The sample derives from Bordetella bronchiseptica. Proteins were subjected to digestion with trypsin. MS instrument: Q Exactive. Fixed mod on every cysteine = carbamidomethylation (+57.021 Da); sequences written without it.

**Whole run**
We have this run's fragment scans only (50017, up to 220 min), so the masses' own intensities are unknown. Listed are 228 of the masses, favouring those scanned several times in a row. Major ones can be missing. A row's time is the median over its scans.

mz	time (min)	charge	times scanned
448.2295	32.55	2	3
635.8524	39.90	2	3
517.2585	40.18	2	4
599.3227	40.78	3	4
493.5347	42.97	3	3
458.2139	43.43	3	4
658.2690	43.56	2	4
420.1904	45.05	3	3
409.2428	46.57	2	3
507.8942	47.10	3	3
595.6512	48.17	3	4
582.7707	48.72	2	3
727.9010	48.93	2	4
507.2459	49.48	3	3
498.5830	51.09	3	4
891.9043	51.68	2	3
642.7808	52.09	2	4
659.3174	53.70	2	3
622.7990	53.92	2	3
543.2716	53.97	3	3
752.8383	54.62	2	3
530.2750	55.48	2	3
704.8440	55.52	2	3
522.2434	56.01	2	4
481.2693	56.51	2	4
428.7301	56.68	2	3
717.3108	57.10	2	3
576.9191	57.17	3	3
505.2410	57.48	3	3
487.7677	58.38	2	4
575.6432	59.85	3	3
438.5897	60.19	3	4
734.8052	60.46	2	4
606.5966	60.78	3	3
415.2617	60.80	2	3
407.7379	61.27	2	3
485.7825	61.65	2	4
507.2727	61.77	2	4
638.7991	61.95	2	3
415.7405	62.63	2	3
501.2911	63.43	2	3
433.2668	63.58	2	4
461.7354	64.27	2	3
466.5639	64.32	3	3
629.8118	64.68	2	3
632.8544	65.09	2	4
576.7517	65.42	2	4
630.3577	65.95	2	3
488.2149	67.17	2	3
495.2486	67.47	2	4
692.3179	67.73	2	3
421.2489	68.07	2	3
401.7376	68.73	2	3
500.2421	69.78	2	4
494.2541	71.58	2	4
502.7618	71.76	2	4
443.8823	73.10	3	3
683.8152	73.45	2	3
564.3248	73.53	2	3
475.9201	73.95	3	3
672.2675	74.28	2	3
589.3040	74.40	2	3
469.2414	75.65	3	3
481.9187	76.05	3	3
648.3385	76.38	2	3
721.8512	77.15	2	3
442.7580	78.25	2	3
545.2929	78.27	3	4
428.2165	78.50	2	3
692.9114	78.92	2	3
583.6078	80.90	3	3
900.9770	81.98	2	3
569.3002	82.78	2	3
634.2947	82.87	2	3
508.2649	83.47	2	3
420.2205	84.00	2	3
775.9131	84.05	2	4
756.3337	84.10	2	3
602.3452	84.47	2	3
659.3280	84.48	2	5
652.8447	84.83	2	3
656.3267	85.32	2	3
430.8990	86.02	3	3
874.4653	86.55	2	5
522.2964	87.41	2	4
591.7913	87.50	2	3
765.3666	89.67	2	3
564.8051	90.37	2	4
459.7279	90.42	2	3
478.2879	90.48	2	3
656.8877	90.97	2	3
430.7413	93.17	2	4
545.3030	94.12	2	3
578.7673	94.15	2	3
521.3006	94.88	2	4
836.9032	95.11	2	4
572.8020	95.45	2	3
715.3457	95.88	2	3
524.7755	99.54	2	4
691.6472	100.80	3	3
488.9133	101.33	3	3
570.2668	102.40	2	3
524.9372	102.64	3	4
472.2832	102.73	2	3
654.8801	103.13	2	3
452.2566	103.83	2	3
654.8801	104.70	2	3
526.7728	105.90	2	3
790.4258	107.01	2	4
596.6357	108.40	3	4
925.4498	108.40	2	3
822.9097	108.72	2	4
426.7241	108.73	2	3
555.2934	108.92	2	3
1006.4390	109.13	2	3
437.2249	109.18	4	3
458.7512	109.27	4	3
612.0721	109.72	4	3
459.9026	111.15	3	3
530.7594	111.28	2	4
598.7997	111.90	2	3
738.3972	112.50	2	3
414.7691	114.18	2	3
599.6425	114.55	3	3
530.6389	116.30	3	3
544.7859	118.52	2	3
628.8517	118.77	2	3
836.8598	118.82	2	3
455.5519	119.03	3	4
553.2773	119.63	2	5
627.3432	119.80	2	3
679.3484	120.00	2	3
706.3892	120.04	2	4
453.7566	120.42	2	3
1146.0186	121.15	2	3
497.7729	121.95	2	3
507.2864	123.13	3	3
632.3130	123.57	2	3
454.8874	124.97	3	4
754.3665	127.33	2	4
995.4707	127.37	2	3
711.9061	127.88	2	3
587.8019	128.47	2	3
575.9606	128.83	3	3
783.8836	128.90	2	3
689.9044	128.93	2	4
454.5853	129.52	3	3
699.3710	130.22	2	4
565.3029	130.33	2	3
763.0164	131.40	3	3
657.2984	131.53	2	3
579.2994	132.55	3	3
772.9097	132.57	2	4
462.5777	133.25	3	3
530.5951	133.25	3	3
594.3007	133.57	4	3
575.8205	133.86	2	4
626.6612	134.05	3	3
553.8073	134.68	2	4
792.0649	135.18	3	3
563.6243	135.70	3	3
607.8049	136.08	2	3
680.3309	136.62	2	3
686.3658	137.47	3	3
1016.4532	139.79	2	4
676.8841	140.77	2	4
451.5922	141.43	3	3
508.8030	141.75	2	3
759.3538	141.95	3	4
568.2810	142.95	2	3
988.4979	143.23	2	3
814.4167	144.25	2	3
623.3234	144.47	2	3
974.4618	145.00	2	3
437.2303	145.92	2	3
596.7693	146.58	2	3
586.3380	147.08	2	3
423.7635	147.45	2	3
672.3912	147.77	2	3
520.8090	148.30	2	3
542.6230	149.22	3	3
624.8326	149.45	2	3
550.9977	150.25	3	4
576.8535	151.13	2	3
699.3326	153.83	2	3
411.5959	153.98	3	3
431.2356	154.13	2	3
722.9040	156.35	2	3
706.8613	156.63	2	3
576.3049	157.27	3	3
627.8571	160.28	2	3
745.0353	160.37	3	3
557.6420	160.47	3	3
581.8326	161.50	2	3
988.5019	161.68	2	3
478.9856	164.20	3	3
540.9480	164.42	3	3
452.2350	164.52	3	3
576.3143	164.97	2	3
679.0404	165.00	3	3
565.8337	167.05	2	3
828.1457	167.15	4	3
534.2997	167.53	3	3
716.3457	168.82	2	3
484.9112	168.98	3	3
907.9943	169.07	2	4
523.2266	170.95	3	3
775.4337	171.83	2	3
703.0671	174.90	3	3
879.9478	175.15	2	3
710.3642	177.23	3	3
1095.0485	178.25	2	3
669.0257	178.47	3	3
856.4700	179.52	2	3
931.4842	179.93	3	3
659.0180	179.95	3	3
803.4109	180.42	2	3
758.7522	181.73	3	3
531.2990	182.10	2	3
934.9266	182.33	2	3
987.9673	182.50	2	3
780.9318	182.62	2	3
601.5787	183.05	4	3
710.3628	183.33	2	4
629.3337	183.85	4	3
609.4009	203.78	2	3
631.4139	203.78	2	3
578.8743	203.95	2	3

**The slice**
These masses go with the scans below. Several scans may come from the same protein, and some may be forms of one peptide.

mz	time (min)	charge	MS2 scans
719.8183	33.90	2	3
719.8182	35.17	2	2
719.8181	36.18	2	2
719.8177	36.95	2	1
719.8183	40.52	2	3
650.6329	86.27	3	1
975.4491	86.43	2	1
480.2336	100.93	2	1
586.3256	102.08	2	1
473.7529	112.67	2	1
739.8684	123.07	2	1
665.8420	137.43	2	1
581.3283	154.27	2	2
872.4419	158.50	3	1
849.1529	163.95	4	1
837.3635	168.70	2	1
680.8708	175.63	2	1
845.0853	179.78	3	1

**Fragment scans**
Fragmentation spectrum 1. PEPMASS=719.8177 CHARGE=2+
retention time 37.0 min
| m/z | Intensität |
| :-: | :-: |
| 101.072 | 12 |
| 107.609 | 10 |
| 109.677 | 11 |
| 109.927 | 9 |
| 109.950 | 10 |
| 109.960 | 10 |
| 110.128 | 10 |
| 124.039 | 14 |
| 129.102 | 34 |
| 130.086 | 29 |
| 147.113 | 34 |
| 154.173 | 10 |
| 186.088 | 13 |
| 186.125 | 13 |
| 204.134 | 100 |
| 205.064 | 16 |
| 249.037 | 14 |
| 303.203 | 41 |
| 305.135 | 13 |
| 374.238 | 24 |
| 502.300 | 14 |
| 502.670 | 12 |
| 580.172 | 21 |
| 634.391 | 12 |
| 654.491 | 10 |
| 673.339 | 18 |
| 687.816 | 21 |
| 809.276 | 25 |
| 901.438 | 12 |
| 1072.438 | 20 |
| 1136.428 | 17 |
Shortlist:
1) GM(+15.99)VQGM(+15.99)EDIAGGGGK 30%
Peaks accounted for: {"101.072": "imm(Q)", "129.102": "y1-H2O", "130.086": "y1-NH3", "147.113": "y1", "186.088": "AGG internal", "186.125": "y2-H2O", "204.134": "y2", "205.064": "b2", "687.816": "parent-CH4SO++"}

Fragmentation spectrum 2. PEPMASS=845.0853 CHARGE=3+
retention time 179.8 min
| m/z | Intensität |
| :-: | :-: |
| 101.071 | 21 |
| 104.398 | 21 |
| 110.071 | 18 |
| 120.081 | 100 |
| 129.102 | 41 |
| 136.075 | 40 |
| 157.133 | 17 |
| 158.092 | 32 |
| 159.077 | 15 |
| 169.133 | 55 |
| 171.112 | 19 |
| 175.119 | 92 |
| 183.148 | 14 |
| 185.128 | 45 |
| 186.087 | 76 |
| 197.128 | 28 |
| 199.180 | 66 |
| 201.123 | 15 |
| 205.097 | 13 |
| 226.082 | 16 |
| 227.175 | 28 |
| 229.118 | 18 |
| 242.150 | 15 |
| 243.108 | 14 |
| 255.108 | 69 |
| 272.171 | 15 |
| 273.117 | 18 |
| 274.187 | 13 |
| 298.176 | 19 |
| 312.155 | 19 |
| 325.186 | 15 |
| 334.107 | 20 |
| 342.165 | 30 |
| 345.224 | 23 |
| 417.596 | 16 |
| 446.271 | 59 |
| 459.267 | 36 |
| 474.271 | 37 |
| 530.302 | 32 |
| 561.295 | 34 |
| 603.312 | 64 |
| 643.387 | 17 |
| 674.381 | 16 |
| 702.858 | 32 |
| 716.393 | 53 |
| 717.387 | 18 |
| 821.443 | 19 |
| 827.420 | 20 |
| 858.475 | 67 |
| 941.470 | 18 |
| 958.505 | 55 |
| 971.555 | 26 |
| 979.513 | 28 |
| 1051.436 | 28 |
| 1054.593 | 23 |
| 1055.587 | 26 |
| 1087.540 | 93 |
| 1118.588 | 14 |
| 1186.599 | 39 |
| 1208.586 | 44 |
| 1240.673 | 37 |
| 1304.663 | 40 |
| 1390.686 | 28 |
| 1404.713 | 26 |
Shortlist:
1) ILDKNNENTTGFVENQIEEAVR 99%
Peaks accounted for: {"101.071": "imm(Q)", "120.081": "imm(F)", "158.092": "y1-NH3", "175.119": "y1", "199.180": "a2", "227.175": "b2", "274.187": "y2", "345.224": "y3", "474.271": "y4", "603.312": "y5", "716.393": "y6", "827.420": "b7", "941.470": "b8", "958.505": "y8", "1087.540": "y9", "1186.599": "y10", "1390.686": "y12"}

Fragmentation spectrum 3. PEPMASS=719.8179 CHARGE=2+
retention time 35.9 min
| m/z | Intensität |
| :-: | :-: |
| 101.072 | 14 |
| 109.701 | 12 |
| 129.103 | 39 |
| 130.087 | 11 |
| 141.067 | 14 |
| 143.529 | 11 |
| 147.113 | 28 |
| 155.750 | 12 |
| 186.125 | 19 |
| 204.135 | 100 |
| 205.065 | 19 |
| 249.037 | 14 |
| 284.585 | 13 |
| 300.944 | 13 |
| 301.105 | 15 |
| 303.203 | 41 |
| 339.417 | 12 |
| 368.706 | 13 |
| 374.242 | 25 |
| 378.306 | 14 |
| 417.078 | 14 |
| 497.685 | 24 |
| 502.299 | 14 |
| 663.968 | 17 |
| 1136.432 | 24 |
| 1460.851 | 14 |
Shortlist:
1) GM(+15.99)VQGM(+15.99)EDIAGGGGK 40%
Peaks accounted for: {"101.072": "imm(Q)", "129.103": "y1-H2O", "130.087": "y1-NH3", "141.067": "b2-CH4SO", "147.113": "y1", "186.125": "y2-H2O", "204.135": "y2", "205.065": "b2"}

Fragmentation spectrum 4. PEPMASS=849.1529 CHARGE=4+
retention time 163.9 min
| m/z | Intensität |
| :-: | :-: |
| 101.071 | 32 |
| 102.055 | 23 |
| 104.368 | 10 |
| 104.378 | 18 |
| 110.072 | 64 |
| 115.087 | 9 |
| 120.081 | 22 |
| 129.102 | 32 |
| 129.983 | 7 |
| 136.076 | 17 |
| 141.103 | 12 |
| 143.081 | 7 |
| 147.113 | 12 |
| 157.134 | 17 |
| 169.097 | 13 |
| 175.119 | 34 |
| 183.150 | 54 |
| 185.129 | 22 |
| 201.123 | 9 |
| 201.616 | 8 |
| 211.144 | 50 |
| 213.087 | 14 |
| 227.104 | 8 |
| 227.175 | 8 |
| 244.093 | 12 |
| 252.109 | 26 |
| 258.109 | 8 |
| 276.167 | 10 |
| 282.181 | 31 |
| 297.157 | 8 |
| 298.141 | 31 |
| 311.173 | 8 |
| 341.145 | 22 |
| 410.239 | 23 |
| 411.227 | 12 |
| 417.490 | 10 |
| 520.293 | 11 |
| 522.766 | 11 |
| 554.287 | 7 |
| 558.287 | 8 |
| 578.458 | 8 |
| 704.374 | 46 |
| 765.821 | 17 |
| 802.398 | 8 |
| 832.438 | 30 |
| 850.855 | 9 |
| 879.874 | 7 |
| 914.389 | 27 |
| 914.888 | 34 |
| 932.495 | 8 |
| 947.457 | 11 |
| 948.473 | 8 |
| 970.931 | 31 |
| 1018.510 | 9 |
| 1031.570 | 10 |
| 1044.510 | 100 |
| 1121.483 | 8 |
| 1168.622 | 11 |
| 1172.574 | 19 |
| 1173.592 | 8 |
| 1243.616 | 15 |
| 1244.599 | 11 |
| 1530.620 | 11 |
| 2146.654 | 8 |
Shortlist:
1) HNQTFNSQYHSADPAELPIAQPDQPSPFTR 90%
Peaks accounted for: {"101.071": "imm(Q)", "102.055": "imm(E)", "110.072": "imm(H)", "120.081": "imm(F)", "136.076": "imm(Y)", "141.103": "PA-CO internal", "157.134": "IA-CO internal", "169.097": "PA internal", "175.119": "y1", "183.150": "LP-CO internal", "185.129": "IA internal", "211.144": "LP internal", "213.087": "DP internal", "244.093": "DQ internal", "252.109": "b2", "276.167": "y2", "282.181": "PIA internal", "297.157": "AQP internal", "298.141": "PAE internal", "341.145": "QPD internal", "410.239": "PIAQ internal", "411.227": "PAEL internal", "520.293": "y4", "522.766": "y9++", "704.374": "y6", "765.821": "b13++", "832.438": "y7", "914.389": "b16++", "914.888": "b16++ iso1", "932.495": "y17++", "947.457": "y8", "970.931": "b17++", "1044.510": "y9", "1172.574": "y10", "1243.616": "y11", "1530.620": "b13"}

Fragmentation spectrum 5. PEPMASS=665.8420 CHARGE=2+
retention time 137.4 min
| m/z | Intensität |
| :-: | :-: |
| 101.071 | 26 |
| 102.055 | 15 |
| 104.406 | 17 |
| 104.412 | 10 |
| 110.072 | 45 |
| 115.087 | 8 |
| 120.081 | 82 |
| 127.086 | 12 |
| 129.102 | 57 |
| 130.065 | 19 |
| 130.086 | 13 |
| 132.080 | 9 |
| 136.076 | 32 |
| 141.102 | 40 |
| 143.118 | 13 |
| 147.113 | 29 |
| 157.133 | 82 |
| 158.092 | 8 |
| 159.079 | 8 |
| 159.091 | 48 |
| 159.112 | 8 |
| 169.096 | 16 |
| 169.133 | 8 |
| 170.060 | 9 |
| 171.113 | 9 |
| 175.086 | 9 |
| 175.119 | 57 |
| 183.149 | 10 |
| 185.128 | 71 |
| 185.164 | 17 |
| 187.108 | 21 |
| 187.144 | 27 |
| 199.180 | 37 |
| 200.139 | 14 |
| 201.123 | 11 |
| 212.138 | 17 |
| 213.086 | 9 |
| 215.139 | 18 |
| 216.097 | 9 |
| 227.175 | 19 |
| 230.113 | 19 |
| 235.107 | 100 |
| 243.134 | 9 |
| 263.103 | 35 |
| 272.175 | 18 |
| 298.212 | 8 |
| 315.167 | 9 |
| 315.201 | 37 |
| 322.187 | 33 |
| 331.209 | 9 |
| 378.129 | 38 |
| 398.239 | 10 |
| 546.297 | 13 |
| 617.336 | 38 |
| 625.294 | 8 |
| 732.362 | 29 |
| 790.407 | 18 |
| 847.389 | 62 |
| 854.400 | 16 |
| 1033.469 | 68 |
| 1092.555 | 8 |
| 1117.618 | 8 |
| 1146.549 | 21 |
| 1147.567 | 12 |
Shortlist:
1) AIIWDDASQGVR 99%
Peaks accounted for: {"101.071": "imm(Q)", "157.133": "a2", "158.092": "y1-NH3", "159.091": "imm(W)", "175.119": "y1", "185.128": "b2", "298.212": "b3", "331.209": "y3", "546.297": "y5", "617.336": "y6", "732.362": "y7", "847.389": "y8", "854.400": "b8-H2O", "1033.469": "y9", "1146.549": "y10"}

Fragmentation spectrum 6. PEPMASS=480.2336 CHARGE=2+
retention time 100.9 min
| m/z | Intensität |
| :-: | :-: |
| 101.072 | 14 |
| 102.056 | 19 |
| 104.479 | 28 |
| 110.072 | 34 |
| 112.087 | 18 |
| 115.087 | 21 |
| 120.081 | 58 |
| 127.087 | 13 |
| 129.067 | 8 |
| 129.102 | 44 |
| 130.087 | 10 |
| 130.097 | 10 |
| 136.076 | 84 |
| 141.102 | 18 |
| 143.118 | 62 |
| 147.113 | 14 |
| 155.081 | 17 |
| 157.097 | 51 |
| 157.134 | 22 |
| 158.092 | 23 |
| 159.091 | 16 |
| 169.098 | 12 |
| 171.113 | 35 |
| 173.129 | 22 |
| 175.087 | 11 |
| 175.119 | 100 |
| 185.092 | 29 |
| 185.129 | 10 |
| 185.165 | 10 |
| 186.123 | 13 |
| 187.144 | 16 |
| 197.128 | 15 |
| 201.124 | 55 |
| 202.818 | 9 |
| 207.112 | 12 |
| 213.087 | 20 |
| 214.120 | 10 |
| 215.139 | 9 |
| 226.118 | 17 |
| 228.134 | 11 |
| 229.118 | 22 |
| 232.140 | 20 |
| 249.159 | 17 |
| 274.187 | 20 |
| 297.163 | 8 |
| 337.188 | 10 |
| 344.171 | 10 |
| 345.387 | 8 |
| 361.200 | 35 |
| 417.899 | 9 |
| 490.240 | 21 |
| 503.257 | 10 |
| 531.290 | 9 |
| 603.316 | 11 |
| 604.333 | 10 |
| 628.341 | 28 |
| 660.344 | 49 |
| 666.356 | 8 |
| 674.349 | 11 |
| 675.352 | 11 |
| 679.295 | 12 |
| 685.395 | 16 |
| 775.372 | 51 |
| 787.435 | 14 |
Shortlist:
1) SPDGLEWR 99%
Peaks accounted for: {"102.056": "imm(E)", "112.087": "imm(R-NH3)", "157.097": "a2", "158.092": "y1-NH3", "159.091": "imm(W)", "175.119": "y1", "185.092": "b2", "344.171": "y2-NH3", "361.200": "y2", "490.240": "y3", "603.316": "y4", "660.344": "y5", "775.372": "y6"}

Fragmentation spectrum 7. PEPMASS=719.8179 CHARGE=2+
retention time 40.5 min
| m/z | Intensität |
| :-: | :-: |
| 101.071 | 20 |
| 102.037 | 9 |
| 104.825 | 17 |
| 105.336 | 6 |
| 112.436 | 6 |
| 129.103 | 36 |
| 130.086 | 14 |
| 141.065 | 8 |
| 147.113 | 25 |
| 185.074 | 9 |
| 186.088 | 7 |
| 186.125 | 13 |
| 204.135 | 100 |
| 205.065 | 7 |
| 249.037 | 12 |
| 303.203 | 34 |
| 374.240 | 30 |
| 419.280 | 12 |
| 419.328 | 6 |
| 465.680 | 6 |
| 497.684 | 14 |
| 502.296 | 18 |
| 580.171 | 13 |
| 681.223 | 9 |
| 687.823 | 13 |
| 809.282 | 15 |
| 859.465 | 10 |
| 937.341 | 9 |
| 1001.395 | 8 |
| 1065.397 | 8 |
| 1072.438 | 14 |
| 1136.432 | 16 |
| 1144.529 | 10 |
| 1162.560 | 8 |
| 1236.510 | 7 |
Shortlist:
1) GM(+15.99)VQGM(+15.99)EDIAGGGGK 25%
Peaks accounted for: {"101.071": "imm(Q)", "129.103": "y1-H2O", "130.086": "y1-NH3", "141.065": "b2-CH4SO", "147.113": "y1", "186.088": "AGG internal", "186.125": "y2-H2O", "204.135": "y2", "205.065": "b2", "687.823": "parent-CH4SO++"}

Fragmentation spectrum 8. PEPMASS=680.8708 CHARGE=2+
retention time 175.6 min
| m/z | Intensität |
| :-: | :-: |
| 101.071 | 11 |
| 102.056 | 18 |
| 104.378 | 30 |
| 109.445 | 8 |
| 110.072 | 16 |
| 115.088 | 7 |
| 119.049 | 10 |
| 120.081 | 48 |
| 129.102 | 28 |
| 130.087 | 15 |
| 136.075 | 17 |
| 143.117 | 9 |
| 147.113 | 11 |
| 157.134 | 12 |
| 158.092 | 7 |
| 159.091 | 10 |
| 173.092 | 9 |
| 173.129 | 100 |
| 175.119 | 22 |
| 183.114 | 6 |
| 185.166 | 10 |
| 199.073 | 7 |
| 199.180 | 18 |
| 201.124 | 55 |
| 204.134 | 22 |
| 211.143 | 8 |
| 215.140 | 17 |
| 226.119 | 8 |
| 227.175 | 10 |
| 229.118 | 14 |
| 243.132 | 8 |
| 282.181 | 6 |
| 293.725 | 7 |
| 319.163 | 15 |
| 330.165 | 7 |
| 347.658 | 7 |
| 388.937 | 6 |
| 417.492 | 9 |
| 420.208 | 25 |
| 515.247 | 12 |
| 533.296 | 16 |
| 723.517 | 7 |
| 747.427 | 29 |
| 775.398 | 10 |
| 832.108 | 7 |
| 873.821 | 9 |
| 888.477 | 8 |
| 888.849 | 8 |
Shortlist:
1) SLENAVTLITDGK 99%
Peaks accounted for: {"102.056": "imm(E)", "129.102": "y1-H2O", "130.087": "y1-NH3", "147.113": "y1", "173.129": "a2", "183.114": "b2-H2O", "199.180": "LI-CO internal", "201.124": "b2", "204.134": "y2", "215.140": "TL internal", "227.175": "LI internal", "243.132": "LE internal", "319.163": "y3", "330.165": "b3", "420.208": "y4", "515.247": "b5", "533.296": "y5", "747.427": "y7"}

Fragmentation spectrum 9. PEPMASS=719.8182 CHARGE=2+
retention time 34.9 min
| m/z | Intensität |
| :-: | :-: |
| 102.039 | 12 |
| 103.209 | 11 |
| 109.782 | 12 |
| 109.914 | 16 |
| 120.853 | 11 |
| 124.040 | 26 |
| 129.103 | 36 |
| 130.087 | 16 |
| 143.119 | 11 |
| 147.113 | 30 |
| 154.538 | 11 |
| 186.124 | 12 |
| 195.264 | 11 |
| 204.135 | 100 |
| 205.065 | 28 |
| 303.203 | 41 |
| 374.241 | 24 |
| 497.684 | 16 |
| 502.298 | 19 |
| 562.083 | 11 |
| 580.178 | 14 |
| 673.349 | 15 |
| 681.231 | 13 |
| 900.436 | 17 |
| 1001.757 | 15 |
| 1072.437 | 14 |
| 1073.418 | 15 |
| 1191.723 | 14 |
Shortlist:
1) GM(+15.99)VQGM(+15.99)EDIAGGGGK 40%
Peaks accounted for: {"129.103": "y1-H2O", "130.087": "y1-NH3", "147.113": "y1", "186.124": "y2-H2O", "204.135": "y2", "205.065": "b2"}

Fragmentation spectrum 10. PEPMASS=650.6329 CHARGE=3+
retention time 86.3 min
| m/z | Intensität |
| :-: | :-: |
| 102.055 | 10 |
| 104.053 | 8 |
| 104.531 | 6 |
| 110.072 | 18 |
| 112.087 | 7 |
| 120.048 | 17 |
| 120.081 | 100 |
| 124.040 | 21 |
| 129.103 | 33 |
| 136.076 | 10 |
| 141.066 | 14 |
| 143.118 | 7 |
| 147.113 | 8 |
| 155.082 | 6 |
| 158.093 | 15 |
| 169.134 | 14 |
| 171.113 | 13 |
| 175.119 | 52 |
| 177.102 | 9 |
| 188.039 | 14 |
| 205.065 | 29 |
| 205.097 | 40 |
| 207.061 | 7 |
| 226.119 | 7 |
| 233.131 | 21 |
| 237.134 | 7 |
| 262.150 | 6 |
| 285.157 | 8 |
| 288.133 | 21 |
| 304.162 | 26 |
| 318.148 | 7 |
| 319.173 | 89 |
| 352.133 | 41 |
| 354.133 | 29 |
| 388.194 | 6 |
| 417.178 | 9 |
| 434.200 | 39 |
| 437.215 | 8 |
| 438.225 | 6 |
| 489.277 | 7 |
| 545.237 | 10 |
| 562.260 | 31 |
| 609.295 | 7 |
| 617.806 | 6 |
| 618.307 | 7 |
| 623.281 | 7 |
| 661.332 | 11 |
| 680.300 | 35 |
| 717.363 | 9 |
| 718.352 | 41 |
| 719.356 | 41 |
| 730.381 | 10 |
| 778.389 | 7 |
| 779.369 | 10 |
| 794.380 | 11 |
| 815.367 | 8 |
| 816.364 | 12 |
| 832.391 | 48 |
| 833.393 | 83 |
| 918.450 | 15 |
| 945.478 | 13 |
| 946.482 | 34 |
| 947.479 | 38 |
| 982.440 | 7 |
Shortlist:
1) LGNAKEEANEDVGGFDER 90%
Peaks accounted for: {"102.055": "imm(E)", "112.087": "imm(R-NH3)", "120.081": "imm(F)", "143.118": "a2", "158.093": "y1-NH3", "171.113": "b2", "175.119": "y1", "285.157": "b3", "304.162": "y2", "623.281": "y5", "680.300": "y6", "779.369": "y7"}

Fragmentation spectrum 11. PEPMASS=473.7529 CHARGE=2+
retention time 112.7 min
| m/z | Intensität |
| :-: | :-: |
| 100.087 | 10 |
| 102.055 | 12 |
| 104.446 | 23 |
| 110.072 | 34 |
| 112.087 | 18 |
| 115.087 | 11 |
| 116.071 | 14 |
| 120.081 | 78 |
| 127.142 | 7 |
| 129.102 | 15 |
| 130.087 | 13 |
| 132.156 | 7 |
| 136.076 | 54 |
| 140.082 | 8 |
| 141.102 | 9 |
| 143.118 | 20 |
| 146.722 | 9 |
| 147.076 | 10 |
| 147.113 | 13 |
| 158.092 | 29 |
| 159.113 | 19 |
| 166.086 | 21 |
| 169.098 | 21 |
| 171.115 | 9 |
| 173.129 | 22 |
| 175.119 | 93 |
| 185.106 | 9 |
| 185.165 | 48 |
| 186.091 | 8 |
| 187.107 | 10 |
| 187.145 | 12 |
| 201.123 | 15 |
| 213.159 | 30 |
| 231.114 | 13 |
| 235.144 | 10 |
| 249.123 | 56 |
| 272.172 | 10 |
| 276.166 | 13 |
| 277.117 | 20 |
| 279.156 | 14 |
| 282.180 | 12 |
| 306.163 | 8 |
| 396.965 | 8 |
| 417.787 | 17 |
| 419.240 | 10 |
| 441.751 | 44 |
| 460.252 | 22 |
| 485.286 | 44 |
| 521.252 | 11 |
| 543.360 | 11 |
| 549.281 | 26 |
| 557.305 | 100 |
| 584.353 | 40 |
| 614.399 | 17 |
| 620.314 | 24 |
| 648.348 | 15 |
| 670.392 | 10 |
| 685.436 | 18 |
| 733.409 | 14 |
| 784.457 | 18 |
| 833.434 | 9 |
Shortlist:
1) EFIPAVDR 65%
Peaks accounted for: {"102.055": "a1", "112.087": "imm(R-NH3)", "120.081": "imm(F)", "158.092": "y1-NH3", "175.119": "y1", "249.123": "a2", "277.117": "b2", "279.156": "y5++", "282.180": "IPA internal", "460.252": "y4", "557.305": "y5", "670.392": "y6"}

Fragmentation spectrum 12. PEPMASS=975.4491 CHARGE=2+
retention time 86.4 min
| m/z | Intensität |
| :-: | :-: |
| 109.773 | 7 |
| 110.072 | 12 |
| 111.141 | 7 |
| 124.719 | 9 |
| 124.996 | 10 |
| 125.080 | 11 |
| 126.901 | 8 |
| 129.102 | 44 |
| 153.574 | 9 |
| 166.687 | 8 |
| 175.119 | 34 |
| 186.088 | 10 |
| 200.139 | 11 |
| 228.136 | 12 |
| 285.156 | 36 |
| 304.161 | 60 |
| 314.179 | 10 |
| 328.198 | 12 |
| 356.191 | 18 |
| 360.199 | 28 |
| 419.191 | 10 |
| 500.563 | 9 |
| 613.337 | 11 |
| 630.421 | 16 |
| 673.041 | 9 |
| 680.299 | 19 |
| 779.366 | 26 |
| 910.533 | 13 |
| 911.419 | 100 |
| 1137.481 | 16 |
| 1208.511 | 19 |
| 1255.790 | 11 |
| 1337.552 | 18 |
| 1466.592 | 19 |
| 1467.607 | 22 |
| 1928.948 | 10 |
Same neutral mass as scan 10, at another charge and at about the same time. The peaks in common include scan 10's b3, y1, y2, y6 and y7.
Shortlist:
1) LGNAKEEANEDVGGFDER 99%
Peaks accounted for: {"175.119": "y1", "186.088": "NA internal", "200.139": "AK internal", "285.156": "b3", "304.161": "y2", "314.179": "NAK internal", "328.198": "a4", "356.191": "b4", "419.191": "y3", "613.337": "b6", "680.299": "y6", "779.366": "y7", "1137.481": "y10", "1208.511": "y11", "1337.552": "y12", "1466.592": "y13", "1467.607": "y13 iso1"}

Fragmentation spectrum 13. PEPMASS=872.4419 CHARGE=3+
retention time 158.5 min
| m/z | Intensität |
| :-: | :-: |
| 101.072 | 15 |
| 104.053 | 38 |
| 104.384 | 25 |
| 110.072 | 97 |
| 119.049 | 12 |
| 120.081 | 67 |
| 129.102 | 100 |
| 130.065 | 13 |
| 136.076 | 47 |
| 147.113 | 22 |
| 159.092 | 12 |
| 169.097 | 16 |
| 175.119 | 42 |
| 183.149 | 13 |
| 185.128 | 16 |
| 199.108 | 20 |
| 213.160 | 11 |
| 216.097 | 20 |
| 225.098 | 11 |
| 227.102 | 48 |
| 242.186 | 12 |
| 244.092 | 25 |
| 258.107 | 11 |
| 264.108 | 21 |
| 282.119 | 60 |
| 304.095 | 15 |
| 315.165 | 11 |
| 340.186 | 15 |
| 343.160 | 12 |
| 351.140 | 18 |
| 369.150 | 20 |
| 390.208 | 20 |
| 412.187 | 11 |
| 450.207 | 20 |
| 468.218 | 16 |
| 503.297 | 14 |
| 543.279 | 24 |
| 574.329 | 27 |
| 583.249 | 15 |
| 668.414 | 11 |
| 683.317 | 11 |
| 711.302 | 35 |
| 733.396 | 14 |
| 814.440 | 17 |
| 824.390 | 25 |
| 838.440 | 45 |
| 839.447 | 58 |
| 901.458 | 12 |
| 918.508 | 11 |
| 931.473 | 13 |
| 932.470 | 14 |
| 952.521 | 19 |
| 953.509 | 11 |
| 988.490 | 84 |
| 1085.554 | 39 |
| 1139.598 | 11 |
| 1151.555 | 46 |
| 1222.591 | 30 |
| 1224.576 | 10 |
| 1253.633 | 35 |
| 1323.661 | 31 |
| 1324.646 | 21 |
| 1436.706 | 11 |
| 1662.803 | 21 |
Shortlist:
1) SGHSVDGAIKPELTAYGGNWAINTR at M+1 99%
Peaks accounted for: {"110.072": "imm(H)", "136.076": "imm(Y)", "159.092": "imm(W)", "175.119": "y1", "185.128": "AI internal", "199.108": "PE-CO internal", "216.097": "NT internal", "225.098": "HS internal", "227.102": "PE internal", "242.186": "IK internal", "244.092": "DGA internal", "264.108": "b3-H2O", "282.119": "b3", "340.186": "PEL internal", "343.160": "VDGA internal", "351.140": "b4-H2O", "369.150": "b4", "390.208": "y3", "450.207": "b5-H2O", "468.218": "b5", "503.297": "y4", "574.329": "y5", "583.249": "b6", "711.302": "b8", "824.390": "b9", "931.473": "y8", "932.470": "y8 iso1", "988.490": "y9", "1151.555": "y10", "1222.591": "y11", "1436.706": "y13", "1662.803": "y15"}

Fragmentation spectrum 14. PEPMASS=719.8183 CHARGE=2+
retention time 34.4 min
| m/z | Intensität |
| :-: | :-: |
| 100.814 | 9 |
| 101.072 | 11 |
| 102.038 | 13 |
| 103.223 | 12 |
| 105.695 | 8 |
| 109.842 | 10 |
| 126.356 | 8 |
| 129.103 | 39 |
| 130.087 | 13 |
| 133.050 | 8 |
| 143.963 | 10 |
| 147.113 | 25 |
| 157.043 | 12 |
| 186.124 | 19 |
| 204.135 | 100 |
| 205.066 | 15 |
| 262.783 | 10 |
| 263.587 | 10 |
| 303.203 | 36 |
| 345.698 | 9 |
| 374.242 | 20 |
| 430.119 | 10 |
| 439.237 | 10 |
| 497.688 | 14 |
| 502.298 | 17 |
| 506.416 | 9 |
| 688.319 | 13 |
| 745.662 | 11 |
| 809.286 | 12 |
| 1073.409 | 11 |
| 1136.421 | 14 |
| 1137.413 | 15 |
Shortlist:
1) GM(+15.99)VQGM(+15.99)EDIAGGGGK 30%
Peaks accounted for: {"101.072": "imm(Q)", "129.103": "y1-H2O", "130.087": "y1-NH3", "147.113": "y1", "186.124": "y2-H2O", "204.135": "y2", "205.066": "b2"}

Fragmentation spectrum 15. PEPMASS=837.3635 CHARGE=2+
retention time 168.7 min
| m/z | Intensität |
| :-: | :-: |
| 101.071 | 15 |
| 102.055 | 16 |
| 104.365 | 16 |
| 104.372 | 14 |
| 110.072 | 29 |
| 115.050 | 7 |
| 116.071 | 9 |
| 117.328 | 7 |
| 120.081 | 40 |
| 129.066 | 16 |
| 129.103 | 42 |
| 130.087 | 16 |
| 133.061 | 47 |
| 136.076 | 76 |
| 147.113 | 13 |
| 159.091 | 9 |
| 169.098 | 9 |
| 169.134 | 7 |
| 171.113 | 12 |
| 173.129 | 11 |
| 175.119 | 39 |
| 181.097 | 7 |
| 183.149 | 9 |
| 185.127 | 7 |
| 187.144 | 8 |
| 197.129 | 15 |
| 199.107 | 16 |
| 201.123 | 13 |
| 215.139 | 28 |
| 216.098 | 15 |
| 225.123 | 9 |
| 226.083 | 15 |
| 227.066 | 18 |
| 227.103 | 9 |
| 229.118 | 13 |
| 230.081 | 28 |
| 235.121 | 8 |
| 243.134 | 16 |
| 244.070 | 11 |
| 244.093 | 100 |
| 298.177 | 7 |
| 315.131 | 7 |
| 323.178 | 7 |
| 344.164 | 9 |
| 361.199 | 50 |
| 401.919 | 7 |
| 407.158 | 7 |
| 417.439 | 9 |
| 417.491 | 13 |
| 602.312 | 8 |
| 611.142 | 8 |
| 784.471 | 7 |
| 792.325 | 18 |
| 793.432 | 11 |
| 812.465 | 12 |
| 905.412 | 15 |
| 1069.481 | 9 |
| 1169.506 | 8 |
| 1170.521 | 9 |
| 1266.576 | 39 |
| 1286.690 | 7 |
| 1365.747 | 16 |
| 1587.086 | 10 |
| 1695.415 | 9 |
Shortlist:
1) DQYPTYLSNDDWR at M+1 99%
Peaks accounted for: {"101.071": "imm(Q)", "136.076": "imm(Y)", "159.091": "imm(W)", "175.119": "y1", "216.098": "a2", "226.083": "b2-H2O", "227.066": "b2-NH3", "244.093": "b2", "361.199": "y2", "407.158": "b3", "792.325": "y6", "905.412": "y7", "1266.576": "y10"}

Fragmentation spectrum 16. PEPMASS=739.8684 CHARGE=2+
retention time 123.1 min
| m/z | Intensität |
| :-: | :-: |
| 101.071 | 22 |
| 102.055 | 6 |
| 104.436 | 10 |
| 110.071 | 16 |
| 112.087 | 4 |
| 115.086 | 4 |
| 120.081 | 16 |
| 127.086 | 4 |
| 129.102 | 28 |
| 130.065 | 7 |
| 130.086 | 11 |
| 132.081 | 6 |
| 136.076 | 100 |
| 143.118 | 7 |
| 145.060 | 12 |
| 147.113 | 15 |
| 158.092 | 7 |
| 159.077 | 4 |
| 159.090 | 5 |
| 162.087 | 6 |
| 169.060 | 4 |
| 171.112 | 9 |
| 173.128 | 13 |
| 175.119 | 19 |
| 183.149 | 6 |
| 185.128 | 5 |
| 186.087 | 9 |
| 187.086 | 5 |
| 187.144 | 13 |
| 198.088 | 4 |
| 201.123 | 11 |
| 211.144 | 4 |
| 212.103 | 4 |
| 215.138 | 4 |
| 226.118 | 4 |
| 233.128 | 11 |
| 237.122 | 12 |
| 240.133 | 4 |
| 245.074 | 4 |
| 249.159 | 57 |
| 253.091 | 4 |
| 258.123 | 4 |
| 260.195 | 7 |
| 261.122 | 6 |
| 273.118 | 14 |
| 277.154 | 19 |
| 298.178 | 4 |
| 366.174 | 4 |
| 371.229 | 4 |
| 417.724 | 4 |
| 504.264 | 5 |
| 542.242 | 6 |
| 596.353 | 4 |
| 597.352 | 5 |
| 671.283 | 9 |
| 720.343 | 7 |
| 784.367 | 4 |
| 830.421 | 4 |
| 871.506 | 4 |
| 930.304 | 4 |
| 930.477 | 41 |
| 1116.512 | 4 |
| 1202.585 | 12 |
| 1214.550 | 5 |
Shortlist:
1) YLSGQPLSEDEIK 99%
Peaks accounted for: {"101.071": "imm(Q)", "102.055": "imm(E)", "129.102": "y1-H2O", "130.086": "y1-NH3", "136.076": "imm(Y)", "145.060": "SG internal", "147.113": "y1", "158.092": "GQ-CO internal", "173.128": "LS-CO internal", "183.149": "PL-CO internal", "186.087": "GQ internal", "201.123": "LS internal", "211.144": "PL internal", "226.118": "QP internal", "245.074": "ED internal", "249.159": "a2", "260.195": "y2", "273.118": "SGQ internal", "277.154": "b2", "298.178": "PLS internal", "371.229": "y3-H2O", "504.264": "y4", "542.242": "PLSED internal", "671.283": "PLSEDE internal", "720.343": "y6", "930.477": "y8", "1202.585": "y11"}

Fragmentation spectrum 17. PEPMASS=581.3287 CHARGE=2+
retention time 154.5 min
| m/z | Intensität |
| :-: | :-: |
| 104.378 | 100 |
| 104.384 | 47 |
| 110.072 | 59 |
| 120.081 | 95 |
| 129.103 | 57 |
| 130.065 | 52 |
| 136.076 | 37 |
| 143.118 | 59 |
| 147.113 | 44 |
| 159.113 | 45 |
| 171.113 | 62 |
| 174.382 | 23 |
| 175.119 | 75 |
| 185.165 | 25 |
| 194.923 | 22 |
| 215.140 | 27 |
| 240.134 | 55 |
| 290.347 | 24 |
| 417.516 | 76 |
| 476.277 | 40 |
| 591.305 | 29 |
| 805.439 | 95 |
Shortlist:
1) GLSVTLDTLSR 99%
Peaks accounted for: {"143.118": "a2", "171.113": "b2", "175.119": "y1", "240.134": "b3-H2O", "476.277": "y4", "591.305": "y5", "805.439": "y7"}

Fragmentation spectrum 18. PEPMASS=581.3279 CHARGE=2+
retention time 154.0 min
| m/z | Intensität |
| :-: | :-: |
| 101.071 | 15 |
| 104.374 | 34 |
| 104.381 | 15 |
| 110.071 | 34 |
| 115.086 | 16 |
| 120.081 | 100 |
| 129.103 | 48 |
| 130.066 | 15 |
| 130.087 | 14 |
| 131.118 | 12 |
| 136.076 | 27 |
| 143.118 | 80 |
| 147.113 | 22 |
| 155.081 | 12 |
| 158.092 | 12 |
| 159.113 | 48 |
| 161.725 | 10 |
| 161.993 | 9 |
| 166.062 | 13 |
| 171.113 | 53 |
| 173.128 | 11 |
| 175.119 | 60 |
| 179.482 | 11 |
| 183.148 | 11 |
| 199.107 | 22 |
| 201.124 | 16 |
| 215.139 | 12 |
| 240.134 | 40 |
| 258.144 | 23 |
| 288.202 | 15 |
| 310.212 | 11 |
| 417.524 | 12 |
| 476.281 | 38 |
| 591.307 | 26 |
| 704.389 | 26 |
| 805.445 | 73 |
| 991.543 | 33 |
The same precursor as scan 17. Recurring here: scan 17's b2, y1, y4, y5 and y7.
Shortlist:
1) GLSVTLDTLSR 99%
Peaks accounted for: {"143.118": "a2", "158.092": "y1-NH3", "171.113": "b2", "173.128": "LS-CO internal", "175.119": "y1", "201.124": "LS internal", "215.139": "TL internal", "240.134": "b3-H2O", "258.144": "b3", "476.281": "y4", "591.307": "y5", "704.389": "y6", "805.445": "y7", "991.543": "y9"}

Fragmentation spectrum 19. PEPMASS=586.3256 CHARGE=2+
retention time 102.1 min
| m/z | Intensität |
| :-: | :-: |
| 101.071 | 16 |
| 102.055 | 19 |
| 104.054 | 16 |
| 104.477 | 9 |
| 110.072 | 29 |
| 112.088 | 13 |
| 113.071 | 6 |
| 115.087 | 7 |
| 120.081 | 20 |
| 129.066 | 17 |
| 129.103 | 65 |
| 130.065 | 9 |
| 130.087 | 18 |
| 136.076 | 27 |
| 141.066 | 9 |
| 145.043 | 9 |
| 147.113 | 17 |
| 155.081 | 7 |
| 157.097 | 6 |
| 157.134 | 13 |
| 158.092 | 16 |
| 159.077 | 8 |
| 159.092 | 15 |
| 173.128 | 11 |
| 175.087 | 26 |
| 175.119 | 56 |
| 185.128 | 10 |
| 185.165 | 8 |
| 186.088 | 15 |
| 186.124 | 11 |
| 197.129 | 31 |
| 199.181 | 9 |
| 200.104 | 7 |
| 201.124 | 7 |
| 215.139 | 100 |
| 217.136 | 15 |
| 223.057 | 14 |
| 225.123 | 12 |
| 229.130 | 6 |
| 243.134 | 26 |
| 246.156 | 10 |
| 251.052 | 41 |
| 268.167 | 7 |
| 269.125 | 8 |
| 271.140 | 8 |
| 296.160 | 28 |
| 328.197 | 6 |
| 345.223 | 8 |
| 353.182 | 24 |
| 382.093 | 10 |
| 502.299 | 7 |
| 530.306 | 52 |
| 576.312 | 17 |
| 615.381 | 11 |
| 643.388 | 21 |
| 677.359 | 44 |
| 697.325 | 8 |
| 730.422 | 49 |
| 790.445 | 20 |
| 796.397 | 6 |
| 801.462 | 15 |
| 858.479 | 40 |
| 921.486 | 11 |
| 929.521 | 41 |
Shortlist:
1) ELAGASIGQVAR 99%
Peaks accounted for: {"101.071": "imm(Q)", "102.055": "a1", "112.088": "imm(R-NH3)", "129.066": "AG internal", "141.066": "AS-H2O internal", "157.134": "LA-CO internal", "158.092": "y1-NH3", "159.077": "AS internal", "173.128": "SI-CO internal", "175.119": "y1", "185.128": "LA internal", "186.088": "GQ internal", "200.104": "AGA internal", "201.124": "SI internal", "215.139": "a2", "225.123": "b2-H2O", "229.130": "y2-NH3", "243.134": "b2", "246.156": "y2", "296.160": "b3-H2O", "328.197": "y3-NH3", "345.223": "y3", "353.182": "b4-H2O", "530.306": "y5", "643.388": "y6", "730.422": "y7", "801.462": "y8", "858.479": "y9", "929.521": "y10"}

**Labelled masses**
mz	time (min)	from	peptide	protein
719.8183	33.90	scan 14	GM(+15.99)VQGM(+15.99)EDIAGGGGK (only a guess)	fusA2, if the peptide is right
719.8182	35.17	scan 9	GM(+15.99)VQGM(+15.99)EDIAGGGGK (only a guess)	fusA2, if the peptide is right
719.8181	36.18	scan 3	GM(+15.99)VQGM(+15.99)EDIAGGGGK (only a guess)	fusA2, if the peptide is right
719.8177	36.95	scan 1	GM(+15.99)VQGM(+15.99)EDIAGGGGK (only a guess)	fusA2, if the peptide is right
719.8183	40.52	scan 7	GM(+15.99)VQGM(+15.99)EDIAGGGGK (only a guess)	fusA2, if the peptide is right
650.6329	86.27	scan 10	LGNAKEEANEDVGGFDER	Peptidase S8/S53 domain-containing protein (Q4KN73)
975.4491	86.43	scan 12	LGNAKEEANEDVGGFDER	Peptidase S8/S53 domain-containing protein (Q4KN73)
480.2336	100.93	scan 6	SPDGLEWR	Peptidase S8/S53 domain-containing protein (Q4KN73)
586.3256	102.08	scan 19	ELAGASIGQVAR	Peptidase S8/S53 domain-containing protein (Q4KN73)
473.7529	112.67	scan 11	EFIPAVDR (uncertain)	fusA2, if the peptide is right
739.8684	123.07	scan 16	YLSGQPLSEDEIK	fusA2
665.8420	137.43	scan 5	AIIWDDASQGVR	fusA2
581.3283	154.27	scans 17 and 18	GLSVTLDTLSR	Peptidase S8/S53 domain-containing protein (Q4KN73)
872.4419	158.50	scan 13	SGHSVDGAIKPELTAYGGNWAINTR at M+1	Peptidase S8/S53 domain-containing protein (Q4KN73)
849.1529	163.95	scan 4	HNQTFNSQYHSADPAELPIAQPDQPSPFTR	Peptidase S8/S53 domain-containing protein (Q4KN73)
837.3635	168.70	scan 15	DQYPTYLSNDDWR at M+1	Peptidase S8/S53 domain-containing protein (Q4KN73)
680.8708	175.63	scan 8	SLENAVTLITDGK	Peptidase S8/S53 domain-containing protein (Q4KN73)
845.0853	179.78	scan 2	ILDKNNENTTGFVENQIEEAVR	Peptidase S8/S53 domain-containing protein (Q4KN73)

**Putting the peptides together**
- Scans 2, 4, 6, 8, 10, 12, 13, 15, 17, 18 and 19: 9 peptides of Peptidase S8/S53 domain-containing protein (Q4KN73). These scans cover residues 44-61, 325-346, 375-385, 404-424, 443-497, 597-609 and 690-701 of its 784 residues.
- Scans 5 and 16: 2 peptides of Elongation factor G 2 (fusA2, Q7WFL2). These scans cover residues 190-201 and 237-249 of its 707 residues. Scans 1, 3, 7, 9, 11 and 14 may belong here too.